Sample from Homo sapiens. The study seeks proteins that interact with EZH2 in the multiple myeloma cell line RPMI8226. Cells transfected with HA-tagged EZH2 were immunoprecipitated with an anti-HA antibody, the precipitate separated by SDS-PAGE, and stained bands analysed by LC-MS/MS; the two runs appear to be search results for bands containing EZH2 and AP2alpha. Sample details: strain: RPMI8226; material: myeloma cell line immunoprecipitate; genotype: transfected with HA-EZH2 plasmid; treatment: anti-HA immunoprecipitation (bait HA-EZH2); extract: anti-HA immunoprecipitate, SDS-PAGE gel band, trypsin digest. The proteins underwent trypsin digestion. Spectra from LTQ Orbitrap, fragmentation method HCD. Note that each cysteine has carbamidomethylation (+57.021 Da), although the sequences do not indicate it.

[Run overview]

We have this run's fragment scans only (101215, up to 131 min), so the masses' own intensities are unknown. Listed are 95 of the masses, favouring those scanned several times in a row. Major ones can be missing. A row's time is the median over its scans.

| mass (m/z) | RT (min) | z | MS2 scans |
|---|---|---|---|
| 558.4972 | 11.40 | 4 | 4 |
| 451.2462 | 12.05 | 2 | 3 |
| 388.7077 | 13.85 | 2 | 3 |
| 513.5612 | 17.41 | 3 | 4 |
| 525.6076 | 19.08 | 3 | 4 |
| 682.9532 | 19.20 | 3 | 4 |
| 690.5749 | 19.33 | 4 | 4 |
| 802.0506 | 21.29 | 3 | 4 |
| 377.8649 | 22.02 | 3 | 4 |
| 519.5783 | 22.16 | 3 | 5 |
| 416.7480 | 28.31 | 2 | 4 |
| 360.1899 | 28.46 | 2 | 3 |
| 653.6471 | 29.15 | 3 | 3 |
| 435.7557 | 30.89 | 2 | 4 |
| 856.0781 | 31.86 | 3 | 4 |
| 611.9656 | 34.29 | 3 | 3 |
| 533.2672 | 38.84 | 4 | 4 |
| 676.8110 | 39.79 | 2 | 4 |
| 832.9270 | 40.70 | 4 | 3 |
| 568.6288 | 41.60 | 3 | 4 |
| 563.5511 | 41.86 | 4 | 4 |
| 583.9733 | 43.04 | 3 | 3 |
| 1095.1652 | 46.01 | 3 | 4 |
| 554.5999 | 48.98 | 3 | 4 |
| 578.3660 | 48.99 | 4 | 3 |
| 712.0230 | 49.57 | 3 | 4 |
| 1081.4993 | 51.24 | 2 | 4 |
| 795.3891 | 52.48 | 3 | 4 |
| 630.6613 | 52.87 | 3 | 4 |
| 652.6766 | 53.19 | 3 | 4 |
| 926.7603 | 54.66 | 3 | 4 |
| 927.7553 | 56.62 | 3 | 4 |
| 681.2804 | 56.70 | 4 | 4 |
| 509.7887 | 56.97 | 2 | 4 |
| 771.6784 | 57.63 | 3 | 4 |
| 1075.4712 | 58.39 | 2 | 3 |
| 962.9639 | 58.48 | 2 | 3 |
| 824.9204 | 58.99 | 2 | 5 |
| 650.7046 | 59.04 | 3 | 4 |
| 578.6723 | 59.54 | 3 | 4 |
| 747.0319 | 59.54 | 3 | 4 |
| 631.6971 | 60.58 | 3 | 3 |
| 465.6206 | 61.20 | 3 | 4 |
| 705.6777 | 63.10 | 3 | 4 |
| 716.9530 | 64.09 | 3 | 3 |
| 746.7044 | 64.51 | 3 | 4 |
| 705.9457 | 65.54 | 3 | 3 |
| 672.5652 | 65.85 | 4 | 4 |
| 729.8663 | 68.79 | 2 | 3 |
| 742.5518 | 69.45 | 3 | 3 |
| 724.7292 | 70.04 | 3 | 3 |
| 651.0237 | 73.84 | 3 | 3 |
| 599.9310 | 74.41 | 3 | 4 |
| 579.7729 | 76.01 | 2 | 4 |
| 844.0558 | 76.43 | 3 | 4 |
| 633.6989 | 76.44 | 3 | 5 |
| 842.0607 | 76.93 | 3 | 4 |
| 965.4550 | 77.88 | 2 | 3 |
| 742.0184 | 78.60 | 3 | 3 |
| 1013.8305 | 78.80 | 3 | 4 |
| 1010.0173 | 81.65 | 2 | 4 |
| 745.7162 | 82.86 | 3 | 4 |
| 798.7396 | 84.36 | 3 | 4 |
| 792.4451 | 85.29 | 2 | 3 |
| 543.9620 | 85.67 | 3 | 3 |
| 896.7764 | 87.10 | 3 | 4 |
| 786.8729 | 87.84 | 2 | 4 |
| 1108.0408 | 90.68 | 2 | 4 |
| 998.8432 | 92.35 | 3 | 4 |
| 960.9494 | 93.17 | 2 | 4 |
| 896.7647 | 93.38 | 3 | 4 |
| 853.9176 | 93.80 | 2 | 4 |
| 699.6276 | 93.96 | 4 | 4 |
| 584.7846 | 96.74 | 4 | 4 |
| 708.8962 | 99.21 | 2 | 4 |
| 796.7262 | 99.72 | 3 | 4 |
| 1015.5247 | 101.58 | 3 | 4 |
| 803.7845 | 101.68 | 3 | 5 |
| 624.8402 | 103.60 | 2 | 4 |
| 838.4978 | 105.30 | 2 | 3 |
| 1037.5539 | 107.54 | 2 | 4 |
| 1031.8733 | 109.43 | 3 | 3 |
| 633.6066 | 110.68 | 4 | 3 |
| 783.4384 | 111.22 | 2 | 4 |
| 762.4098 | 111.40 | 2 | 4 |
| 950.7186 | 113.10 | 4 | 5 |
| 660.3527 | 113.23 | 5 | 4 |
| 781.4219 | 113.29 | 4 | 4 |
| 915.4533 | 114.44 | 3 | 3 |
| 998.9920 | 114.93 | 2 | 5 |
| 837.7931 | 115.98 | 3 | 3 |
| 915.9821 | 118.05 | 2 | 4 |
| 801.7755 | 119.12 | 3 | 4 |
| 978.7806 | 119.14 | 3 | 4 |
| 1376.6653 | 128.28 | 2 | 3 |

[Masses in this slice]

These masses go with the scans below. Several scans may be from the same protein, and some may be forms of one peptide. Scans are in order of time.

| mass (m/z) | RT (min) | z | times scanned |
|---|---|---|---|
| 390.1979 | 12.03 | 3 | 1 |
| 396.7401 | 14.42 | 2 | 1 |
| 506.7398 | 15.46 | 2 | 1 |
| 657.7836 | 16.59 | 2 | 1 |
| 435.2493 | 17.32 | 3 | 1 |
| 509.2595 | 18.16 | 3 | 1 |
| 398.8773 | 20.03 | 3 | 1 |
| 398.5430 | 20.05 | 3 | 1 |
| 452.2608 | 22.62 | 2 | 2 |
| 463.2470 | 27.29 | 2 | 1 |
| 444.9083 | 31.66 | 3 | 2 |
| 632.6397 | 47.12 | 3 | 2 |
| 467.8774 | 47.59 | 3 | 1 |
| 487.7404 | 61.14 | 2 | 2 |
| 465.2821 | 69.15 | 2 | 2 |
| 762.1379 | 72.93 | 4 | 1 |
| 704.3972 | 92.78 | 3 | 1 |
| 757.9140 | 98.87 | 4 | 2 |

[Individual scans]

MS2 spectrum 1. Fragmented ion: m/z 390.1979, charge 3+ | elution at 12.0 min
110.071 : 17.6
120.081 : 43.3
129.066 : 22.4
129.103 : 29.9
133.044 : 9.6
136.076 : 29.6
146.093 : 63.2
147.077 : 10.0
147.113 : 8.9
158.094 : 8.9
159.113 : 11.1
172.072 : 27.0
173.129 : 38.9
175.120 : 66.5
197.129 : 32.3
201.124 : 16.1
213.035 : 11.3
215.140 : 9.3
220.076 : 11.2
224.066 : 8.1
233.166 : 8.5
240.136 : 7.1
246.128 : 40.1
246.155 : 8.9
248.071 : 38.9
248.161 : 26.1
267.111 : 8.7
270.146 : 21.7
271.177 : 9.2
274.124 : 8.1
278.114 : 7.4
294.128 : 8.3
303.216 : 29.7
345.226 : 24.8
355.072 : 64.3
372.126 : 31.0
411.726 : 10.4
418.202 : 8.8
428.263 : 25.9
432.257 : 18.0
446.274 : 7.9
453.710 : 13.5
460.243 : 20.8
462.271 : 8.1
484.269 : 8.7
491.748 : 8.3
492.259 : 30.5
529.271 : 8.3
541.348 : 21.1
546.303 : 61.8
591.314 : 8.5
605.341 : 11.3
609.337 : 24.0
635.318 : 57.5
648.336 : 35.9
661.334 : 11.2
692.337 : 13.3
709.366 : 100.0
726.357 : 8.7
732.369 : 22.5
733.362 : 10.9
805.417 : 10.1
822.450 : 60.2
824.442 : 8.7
Assignments:
133.044 immonium C(cam)
136.076 immonium Y
158.094 y1-NH3
159.113 a2
175.120 y1
303.216 y2
411.726 y6^2
432.257 y3
491.748 y7^2
529.271 y4-NH3
546.303 y4
692.337 y5-NH3
709.366 y5
805.417 y6-NH3
822.450 y6
Top hit: VSCLYNEKR (99%)
Source protein: RPA-related protein RADX (RADX, Q6NSI4)

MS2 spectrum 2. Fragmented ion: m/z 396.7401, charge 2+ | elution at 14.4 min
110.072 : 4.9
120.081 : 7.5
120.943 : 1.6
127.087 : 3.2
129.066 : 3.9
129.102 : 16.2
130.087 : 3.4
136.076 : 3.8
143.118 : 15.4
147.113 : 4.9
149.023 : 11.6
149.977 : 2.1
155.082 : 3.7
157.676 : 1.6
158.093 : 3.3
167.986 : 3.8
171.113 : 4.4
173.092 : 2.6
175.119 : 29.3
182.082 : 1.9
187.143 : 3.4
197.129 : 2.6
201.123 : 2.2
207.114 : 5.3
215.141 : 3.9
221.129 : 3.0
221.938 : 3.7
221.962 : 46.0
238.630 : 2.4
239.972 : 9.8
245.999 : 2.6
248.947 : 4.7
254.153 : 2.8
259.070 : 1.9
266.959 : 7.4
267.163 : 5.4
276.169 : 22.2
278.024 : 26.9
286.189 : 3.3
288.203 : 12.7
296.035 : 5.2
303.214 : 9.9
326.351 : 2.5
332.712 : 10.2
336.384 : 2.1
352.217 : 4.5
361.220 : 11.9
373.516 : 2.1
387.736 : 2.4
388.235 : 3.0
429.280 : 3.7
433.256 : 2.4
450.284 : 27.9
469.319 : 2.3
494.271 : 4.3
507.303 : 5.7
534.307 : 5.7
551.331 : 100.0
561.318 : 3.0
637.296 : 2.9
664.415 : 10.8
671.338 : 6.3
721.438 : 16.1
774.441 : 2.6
Assignments:
120.081 immonium F
129.066 b2
143.118 int GI-CO
158.093 y1-NH3
171.113 int GI
175.119 y1
187.143 int IT-CO
197.129 int IT-H2O
215.141 int IT
267.163 y4-H2O^2
276.169 y4^2
286.189 y2-NH3
303.214 y2
332.712 y5^2
352.217 y6-H2O^2
361.220 y6^2
387.736 parent-H2O^2
433.256 y3-NH3
450.284 y3
534.307 y4-NH3
551.331 y4
664.415 y5
721.438 y6
Top hit: AGITFKR (99%)
Source protein: ATP-dependent RNA helicase DDX50 (DDX50, Q9BQ39)

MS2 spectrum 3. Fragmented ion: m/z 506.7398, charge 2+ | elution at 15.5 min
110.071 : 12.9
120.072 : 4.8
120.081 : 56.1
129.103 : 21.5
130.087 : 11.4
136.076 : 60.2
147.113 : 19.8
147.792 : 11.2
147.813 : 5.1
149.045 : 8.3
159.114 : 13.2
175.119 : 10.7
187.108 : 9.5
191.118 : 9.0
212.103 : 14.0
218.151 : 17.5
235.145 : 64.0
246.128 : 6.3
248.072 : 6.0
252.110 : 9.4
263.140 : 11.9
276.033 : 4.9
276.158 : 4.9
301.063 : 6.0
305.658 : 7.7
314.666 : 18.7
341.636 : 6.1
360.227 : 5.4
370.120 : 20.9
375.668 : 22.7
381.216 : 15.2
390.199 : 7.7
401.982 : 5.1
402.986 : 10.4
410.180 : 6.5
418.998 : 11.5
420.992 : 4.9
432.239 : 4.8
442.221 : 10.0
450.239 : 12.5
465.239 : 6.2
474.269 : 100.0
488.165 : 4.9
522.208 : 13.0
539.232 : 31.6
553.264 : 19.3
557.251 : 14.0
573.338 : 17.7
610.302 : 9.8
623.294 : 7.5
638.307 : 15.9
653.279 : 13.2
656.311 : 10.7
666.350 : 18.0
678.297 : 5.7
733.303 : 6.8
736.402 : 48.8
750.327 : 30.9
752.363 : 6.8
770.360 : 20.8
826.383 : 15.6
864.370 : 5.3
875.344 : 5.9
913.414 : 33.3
Against scan 1, this peptide measures about 156.11 Da lighter. Shifted by that mass: that scan's y2 to 147.113 (y1 here), y3 to 276.158 (y2 here), y4 to 390.199 (y3 here), y5 to 553.264 (y4 here), y6 to 666.350 (y5 here).
Assignments:
129.103 y1-H2O
130.087 y1-NH3
136.076 immonium Y
147.113 y1
159.114 a2
187.108 b2
276.158 y2
390.199 y3
442.221 b4-H2O
553.264 y4
623.294 b5
666.350 y5
826.383 y6
913.414 y7
Top hit: VSCLYNEK (99%)
Source protein: RPA-related protein RADX (RADX, Q6NSI4)

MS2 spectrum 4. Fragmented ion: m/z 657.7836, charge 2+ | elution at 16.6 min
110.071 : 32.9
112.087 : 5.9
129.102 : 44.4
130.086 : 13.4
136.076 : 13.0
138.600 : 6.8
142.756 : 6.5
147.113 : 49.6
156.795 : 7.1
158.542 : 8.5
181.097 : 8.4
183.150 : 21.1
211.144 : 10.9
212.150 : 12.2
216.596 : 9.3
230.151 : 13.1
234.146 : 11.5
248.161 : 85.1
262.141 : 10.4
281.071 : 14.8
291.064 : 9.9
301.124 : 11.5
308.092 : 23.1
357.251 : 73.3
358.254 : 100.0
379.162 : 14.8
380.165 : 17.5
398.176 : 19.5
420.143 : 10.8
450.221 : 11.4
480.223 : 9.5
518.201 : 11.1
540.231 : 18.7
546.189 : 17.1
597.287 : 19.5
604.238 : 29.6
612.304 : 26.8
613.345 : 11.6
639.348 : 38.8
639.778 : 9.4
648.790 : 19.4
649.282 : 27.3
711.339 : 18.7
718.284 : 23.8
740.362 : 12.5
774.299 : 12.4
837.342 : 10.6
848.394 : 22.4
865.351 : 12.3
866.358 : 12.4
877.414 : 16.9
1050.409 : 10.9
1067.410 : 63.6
Assignments:
110.071 immonium H
129.102 y1-H2O
130.086 y1-NH3
147.113 y1
181.097 a2
230.151 y2-H2O
248.161 y2
450.221 y4
597.287 y5
604.238 b5
711.339 y6
718.284 b6
848.394 y7
865.351 b7
866.358 b7 iso1
1067.410 b9
Top hit: (pyro)-QPEEHNFSDTK (99%)
Source protein: RPA-related protein RADX (RADX, Q6NSI4)

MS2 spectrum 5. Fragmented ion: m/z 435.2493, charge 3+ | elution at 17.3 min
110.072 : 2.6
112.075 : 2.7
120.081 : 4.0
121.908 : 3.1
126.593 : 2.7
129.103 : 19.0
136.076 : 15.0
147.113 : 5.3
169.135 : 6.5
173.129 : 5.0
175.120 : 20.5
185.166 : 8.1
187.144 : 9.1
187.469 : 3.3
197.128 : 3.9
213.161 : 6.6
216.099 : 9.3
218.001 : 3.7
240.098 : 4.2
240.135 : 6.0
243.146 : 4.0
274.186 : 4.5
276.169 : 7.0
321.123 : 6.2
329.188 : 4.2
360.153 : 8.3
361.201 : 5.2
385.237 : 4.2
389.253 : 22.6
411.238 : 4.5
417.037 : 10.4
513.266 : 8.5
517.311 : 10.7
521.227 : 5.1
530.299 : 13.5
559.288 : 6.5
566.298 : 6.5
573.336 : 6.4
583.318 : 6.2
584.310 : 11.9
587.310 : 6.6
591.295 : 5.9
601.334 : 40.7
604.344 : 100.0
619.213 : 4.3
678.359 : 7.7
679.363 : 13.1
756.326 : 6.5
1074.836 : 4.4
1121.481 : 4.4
Assignments:
175.120 y1
216.099 int SQ
276.169 y2
360.153 int SSNA
389.253 y3
513.266 b5-NH3
517.311 y4
530.299 b5
573.336 a6
583.318 b6-H2O
584.310 b6-NH3
601.334 b6
604.344 y5
Top hit: KLSSNAVSQITR (99%)
Source protein: ATP-dependent RNA helicase DDX50 (DDX50, Q9BQ39)

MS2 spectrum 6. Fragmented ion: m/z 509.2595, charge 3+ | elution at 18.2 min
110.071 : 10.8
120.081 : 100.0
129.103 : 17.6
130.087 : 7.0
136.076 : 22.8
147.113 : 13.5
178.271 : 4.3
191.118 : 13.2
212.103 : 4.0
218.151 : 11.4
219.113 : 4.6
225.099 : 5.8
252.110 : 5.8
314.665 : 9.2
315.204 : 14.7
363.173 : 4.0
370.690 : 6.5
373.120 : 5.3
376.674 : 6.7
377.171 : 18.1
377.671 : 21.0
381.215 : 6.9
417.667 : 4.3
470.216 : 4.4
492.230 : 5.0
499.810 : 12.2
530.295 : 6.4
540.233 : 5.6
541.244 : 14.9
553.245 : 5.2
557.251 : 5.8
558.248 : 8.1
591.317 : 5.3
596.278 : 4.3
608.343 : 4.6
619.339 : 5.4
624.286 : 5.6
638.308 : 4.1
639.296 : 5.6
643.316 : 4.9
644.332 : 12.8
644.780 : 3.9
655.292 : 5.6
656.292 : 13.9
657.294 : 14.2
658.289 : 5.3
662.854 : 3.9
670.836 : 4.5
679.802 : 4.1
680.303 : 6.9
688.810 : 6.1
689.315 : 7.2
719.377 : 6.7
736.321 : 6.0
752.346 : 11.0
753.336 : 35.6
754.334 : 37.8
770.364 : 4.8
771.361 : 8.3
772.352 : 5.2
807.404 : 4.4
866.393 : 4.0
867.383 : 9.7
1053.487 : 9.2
Assignments:
120.081 immonium F
129.103 y1-H2O
130.087 y1-NH3
136.076 immonium Y
147.113 y1
218.151 y2
315.204 y3
530.295 y5
591.317 b5
719.377 b6
807.404 y7
Top hit: KFLSDQYNSQPAK (99%)
Source protein: RPA-related protein RADX (RADX, Q6NSI4)

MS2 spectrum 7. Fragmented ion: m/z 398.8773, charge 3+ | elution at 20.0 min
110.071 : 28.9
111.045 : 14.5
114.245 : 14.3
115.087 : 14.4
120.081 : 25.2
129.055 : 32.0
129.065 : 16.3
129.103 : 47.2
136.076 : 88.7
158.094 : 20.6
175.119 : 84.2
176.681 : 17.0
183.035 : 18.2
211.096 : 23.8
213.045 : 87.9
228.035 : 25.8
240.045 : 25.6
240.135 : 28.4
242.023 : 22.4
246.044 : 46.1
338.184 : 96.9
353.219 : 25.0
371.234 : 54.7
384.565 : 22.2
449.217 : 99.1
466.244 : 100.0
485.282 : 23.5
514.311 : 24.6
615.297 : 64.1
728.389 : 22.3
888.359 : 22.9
Assignments:
136.076 immonium Y
158.094 y1-NH3
175.119 y1
240.135 b2-H2O
338.184 y2
353.219 b3-H2O
371.234 b3
449.217 y3-NH3
466.244 y3
615.297 b5
728.389 b6
Top hit: KEIEDLQYR via the M+1 peak (99%)
Source protein: RPA-related protein RADX (RADX, Q6NSI4)

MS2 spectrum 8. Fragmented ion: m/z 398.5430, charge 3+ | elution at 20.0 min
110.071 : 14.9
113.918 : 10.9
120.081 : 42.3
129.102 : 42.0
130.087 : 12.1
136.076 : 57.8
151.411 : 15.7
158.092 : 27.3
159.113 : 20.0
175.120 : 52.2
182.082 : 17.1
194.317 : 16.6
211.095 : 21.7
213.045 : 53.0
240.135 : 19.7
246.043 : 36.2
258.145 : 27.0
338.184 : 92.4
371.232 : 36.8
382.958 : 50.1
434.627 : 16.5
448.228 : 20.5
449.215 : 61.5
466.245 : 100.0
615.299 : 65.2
Assignments:
136.076 immonium Y
158.092 y1-NH3
175.120 y1
240.135 b2-H2O
258.145 b2
338.184 y2
371.232 b3
449.215 y3-NH3
466.245 y3
615.299 b5
Top hit: KEIEDLQYR (99%)
Source protein: RPA-related protein RADX (RADX, Q6NSI4)

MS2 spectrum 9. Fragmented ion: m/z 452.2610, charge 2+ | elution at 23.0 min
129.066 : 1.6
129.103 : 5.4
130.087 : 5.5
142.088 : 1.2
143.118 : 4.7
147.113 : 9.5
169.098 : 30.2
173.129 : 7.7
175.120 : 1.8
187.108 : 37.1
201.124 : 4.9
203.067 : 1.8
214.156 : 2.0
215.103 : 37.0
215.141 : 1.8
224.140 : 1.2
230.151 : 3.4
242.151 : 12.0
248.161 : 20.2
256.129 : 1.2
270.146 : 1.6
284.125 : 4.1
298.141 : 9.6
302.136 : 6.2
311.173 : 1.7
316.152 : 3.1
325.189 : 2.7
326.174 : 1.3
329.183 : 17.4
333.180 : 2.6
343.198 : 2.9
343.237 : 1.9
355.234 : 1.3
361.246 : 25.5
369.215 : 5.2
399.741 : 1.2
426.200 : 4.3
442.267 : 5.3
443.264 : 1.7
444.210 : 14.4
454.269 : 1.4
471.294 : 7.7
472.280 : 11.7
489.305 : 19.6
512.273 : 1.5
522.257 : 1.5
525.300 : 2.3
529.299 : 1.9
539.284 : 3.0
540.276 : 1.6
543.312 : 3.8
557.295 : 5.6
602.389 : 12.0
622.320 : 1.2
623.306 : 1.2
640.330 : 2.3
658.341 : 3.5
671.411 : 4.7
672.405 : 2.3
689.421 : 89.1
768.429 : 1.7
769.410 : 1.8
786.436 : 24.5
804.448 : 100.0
Assignments:
129.103 y1-H2O
130.087 y1-NH3
147.113 y1
173.129 int SL-CO
187.108 a2
201.124 int SL
215.103 b2
215.141 int LT
284.125 b3-H2O
302.136 b3
325.189 int LTQ-H2O
343.198 int LTQ
471.294 y4-H2O
472.280 y4-NH3
489.305 y4
602.389 y5
671.411 y6-H2O
689.421 y6
Top hit: DVSLLTQK (50%); alternatively VDSLLTQK (5%); alternatively another sequence or form (45%)
The peaks leave doubt about the order of one residue pair.
Source protein: Carboxymethylenebutenolidase homolog (CMBL, Q96DG6), if the peptide is right

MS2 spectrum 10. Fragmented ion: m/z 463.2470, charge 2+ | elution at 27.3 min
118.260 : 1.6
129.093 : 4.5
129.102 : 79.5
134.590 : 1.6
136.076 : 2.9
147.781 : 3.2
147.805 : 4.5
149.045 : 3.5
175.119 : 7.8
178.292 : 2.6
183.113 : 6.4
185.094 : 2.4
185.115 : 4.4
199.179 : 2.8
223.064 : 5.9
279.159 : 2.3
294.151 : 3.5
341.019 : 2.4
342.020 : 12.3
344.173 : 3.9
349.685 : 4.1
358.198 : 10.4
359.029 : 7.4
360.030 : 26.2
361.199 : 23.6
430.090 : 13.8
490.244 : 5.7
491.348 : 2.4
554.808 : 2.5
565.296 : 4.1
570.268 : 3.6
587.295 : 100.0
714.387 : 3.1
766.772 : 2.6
Assignments:
175.119 y1
183.113 a2
294.151 y4^2
344.173 y2-NH3
349.685 y5-NH3^2
358.198 y5^2
361.199 y2
490.244 y3
565.296 b5
570.268 y4-NH3
587.295 y4
Top hit: (pyro)-QVKPEWR (98%)
Source protein: RPA-related protein RADX (RADX, Q6NSI4)

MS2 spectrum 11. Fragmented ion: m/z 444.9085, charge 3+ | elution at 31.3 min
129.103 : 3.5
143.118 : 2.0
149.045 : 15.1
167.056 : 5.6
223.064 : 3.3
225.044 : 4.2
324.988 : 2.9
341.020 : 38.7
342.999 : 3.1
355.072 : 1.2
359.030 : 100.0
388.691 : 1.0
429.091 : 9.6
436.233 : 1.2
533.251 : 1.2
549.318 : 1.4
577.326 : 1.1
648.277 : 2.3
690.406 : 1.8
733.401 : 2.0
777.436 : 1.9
Assignments:
143.118 a2
436.233 y3
549.318 y4
733.401 y6
Top hit: GIKPGM(ox)PSIFNR (90%)
Source protein: RPA-related protein RADX (RADX, Q6NSI4)

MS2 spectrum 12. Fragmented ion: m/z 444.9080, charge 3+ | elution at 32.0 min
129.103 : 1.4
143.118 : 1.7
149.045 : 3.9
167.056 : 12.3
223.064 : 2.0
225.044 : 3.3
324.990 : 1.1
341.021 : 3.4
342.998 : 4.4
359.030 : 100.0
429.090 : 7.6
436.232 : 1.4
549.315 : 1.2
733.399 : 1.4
Same precursor as scan 11. Recurring here: scan 11's y3, y4 and y6.
Assignments:
143.118 a2
436.232 y3
549.315 y4
733.399 y6
Top hit: GIKPGM(ox)PSIFNR (90%)
Source protein: RPA-related protein RADX (RADX, Q6NSI4)

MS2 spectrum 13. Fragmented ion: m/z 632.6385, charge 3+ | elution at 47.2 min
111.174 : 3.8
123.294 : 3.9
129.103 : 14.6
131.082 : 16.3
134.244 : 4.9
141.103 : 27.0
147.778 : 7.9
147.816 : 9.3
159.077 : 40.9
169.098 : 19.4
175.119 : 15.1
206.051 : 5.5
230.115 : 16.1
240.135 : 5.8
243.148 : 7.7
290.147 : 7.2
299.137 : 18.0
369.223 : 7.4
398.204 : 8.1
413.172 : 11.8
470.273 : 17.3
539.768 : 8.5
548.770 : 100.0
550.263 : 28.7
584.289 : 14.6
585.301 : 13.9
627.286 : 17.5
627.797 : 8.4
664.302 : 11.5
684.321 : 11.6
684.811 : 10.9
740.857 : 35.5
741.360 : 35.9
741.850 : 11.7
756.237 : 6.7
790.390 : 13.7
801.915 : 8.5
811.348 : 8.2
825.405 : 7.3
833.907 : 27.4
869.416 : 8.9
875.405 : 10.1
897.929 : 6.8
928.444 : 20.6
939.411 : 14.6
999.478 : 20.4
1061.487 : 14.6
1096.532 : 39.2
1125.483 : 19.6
Assignments:
131.082 a2
159.077 b2
175.119 y1
230.115 b3
243.148 int NK
290.147 y2
299.137 b4-H2O
398.204 b5-H2O
550.263 y4
627.286 y9^2
664.302 y5
684.321 y10^2
740.857 y11^2
741.360 y11^2 iso1
790.390 y12^2
811.348 y6
825.405 y13-NH3^2
833.907 y13^2
869.416 y14^2
875.405 y7-CH4SO
897.929 y15^2
939.411 y7
1061.487 y8-CH4SO
1125.483 y8
Top hit: TGASVLNKWQM(ox)NPYDR (99%)
Source protein: ATP-dependent RNA helicase DDX1 (DDX1, Q92499)

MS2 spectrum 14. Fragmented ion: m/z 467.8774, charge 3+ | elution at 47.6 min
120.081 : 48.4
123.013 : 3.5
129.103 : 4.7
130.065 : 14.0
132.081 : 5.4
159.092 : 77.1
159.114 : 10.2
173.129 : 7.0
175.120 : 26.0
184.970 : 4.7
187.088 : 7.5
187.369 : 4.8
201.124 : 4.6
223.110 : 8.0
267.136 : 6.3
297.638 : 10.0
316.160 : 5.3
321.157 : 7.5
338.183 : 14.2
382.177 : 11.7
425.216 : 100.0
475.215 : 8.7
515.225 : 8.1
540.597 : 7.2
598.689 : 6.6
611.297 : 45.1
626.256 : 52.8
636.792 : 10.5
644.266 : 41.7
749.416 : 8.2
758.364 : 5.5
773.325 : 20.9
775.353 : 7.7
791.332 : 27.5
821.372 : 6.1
Assignments:
120.081 immonium F
159.092 immonium W
175.120 y1
297.638 y4-NH3^2
321.157 y2-NH3
338.183 y2
425.216 y3
515.225 int NRED
611.297 y4
626.256 b5-H2O
636.792 y9^2
644.266 b5
758.364 y5
773.325 b6-H2O
791.332 b6
Top hit: ENREDFWSYR (99%)
Source protein: RPA-related protein RADX (RADX, Q6NSI4)

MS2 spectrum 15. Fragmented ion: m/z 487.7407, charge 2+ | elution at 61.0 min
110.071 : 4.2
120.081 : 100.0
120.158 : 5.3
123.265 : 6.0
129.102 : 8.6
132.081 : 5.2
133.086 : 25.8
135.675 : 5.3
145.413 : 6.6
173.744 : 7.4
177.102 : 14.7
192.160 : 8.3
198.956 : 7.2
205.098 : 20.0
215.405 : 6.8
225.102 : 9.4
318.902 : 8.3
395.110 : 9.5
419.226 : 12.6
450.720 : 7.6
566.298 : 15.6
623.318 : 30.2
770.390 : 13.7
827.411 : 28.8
Assignments:
120.081 immonium F
129.102 y1-H2O
177.102 a2
205.098 b2
419.226 y5
566.298 y6
623.318 y7
770.390 y8
827.411 y9
Top hit: FGFGFGGTGK (99%)
Source protein: ATP-dependent RNA helicase DDX1 (DDX1, Q92499)

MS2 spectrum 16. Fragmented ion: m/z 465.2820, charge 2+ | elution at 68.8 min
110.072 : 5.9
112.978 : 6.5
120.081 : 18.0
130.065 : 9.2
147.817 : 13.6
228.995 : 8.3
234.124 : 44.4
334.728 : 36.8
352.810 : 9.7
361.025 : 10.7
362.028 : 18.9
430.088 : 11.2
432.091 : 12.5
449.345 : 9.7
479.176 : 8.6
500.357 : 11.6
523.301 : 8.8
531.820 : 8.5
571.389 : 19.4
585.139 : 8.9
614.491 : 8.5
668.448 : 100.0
Assignments:
120.081 immonium F
234.124 a2
334.728 y6^2
500.357 y4
571.389 y5
668.448 y6
Top hit: NFPALLVR (90%)
Source protein: RPA-related protein RADX (RADX, Q6NSI4)

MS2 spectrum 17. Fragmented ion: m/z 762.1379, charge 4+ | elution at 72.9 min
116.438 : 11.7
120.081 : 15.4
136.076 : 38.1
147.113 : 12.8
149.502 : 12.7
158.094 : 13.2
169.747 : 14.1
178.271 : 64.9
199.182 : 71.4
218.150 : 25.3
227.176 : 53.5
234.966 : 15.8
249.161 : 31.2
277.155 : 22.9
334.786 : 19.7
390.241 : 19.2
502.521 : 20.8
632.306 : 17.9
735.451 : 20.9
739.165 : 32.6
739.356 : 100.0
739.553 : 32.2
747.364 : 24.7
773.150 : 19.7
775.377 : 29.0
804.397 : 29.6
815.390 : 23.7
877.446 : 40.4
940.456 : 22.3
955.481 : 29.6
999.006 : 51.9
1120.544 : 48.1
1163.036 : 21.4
Assignments:
120.081 immonium F
136.076 immonium Y
147.113 y1
199.182 a2
218.150 y2
227.176 b2
249.161 int LY-CO
277.155 int LY
390.241 b3
747.364 y13^2
877.446 y15^2
940.456 y25^3
955.481 y17^2
999.006 y18^2
1120.544 y20^2
Top hit: LLYLTTTNESGVFITGHRGQPYTYDAK (90%)
Source protein: RPA-related protein RADX (RADX, Q6NSI4)

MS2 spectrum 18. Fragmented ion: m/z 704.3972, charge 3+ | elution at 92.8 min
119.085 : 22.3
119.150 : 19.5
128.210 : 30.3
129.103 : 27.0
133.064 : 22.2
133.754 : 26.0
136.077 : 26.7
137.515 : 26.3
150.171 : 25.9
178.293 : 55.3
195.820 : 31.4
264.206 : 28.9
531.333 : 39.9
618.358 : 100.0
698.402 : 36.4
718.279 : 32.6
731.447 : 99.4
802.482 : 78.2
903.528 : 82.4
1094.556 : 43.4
Assignments:
129.103 y1-H2O
136.077 immonium Y
531.333 y4
618.358 y5
731.447 y6
802.482 y7
903.528 y8
Top hit: YSSSIKVESLLTAISEVRK via the M+1 peak (90%)
Source protein: RPA-related protein RADX (RADX, Q6NSI4)

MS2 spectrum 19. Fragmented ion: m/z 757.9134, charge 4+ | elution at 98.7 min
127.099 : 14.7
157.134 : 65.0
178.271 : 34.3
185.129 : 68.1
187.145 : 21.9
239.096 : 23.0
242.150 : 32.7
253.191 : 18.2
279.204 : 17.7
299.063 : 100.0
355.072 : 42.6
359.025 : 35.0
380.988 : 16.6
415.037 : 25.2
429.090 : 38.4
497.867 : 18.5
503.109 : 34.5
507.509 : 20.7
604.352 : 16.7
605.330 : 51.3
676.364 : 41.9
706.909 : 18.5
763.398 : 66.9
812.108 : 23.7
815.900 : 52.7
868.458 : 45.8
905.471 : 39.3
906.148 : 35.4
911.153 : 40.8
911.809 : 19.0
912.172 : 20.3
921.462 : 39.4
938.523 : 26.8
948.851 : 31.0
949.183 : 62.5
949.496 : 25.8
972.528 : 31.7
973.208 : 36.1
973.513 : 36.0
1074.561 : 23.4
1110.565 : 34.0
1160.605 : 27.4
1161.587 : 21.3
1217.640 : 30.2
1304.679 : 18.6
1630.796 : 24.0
Assignments:
157.134 a2
185.129 b2
605.330 y5
676.364 y6
763.398 y7
815.900 y16^2
868.458 y25^3
911.153 y26^3
921.462 y9
948.851 y27^3
949.183 y27^3 iso1
972.528 y28^3
1074.561 y20^2
1160.605 y22^2
1630.796 y16
Top hit: IAIQGIITAIKYIPHSSATESASASETLR (90%)
Source protein: RPA-related protein RADX (RADX, Q6NSI4)

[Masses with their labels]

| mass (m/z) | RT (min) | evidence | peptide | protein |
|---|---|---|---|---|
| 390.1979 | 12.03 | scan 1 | VSCLYNEKR | RADX |
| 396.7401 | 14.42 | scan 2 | AGITFKR | DDX50 |
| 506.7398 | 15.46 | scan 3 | VSCLYNEK | RADX |
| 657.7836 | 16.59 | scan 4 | (pyro)-QPEEHNFSDTK | RADX |
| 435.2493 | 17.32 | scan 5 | KLSSNAVSQITR | DDX50 |
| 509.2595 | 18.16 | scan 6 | KFLSDQYNSQPAK | RADX |
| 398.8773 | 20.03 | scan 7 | KEIEDLQYR via the M+1 peak | RADX |
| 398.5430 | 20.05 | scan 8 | KEIEDLQYR | RADX |
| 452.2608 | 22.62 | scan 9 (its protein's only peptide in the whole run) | DVSLLTQK (uncertain) | CMBL, if the peptide is right (rests on one peptide) |
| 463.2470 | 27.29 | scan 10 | (pyro)-QVKPEWR | RADX |
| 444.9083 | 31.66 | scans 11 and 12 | GIKPGM(ox)PSIFNR | RADX |
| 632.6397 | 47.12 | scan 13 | TGASVLNKWQM(ox)NPYDR | DDX1 |
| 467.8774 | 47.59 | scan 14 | ENREDFWSYR | RADX |
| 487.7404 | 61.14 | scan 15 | FGFGFGGTGK | DDX1 |
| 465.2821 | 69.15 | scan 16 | NFPALLVR | RADX |
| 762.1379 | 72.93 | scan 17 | LLYLTTTNESGVFITGHRGQPYTYDAK | RADX |
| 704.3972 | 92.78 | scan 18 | YSSSIKVESLLTAISEVRK via the M+1 peak | RADX |
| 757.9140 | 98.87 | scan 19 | IAIQGIITAIKYIPHSSATESASASETLR | RADX |

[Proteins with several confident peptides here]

- Scans 1, 3, 4, 6, 7, 8, 10, 11, 12, 14, 16, 17, 18 and 19: 12 peptides of RPA-related protein RADX (RADX, Q6NSI4). These scans cover residues 134-142, 207-217, 233-240, 346-352, 394-403, 455-481, 519-545, 550-578, 649-660 and 716-728 of its 855 residues.
- Scans 2 and 5: 2 peptides of ATP-dependent RNA helicase DDX50 (DDX50, Q9BQ39). These scans cover residues 507-513 and 611-622 of its 737 residues.
- Scans 13 and 15: 2 peptides of ATP-dependent RNA helicase DDX1 (DDX1, Q92499). These scans cover residues 83-98 and 163-172 of its 740 residues.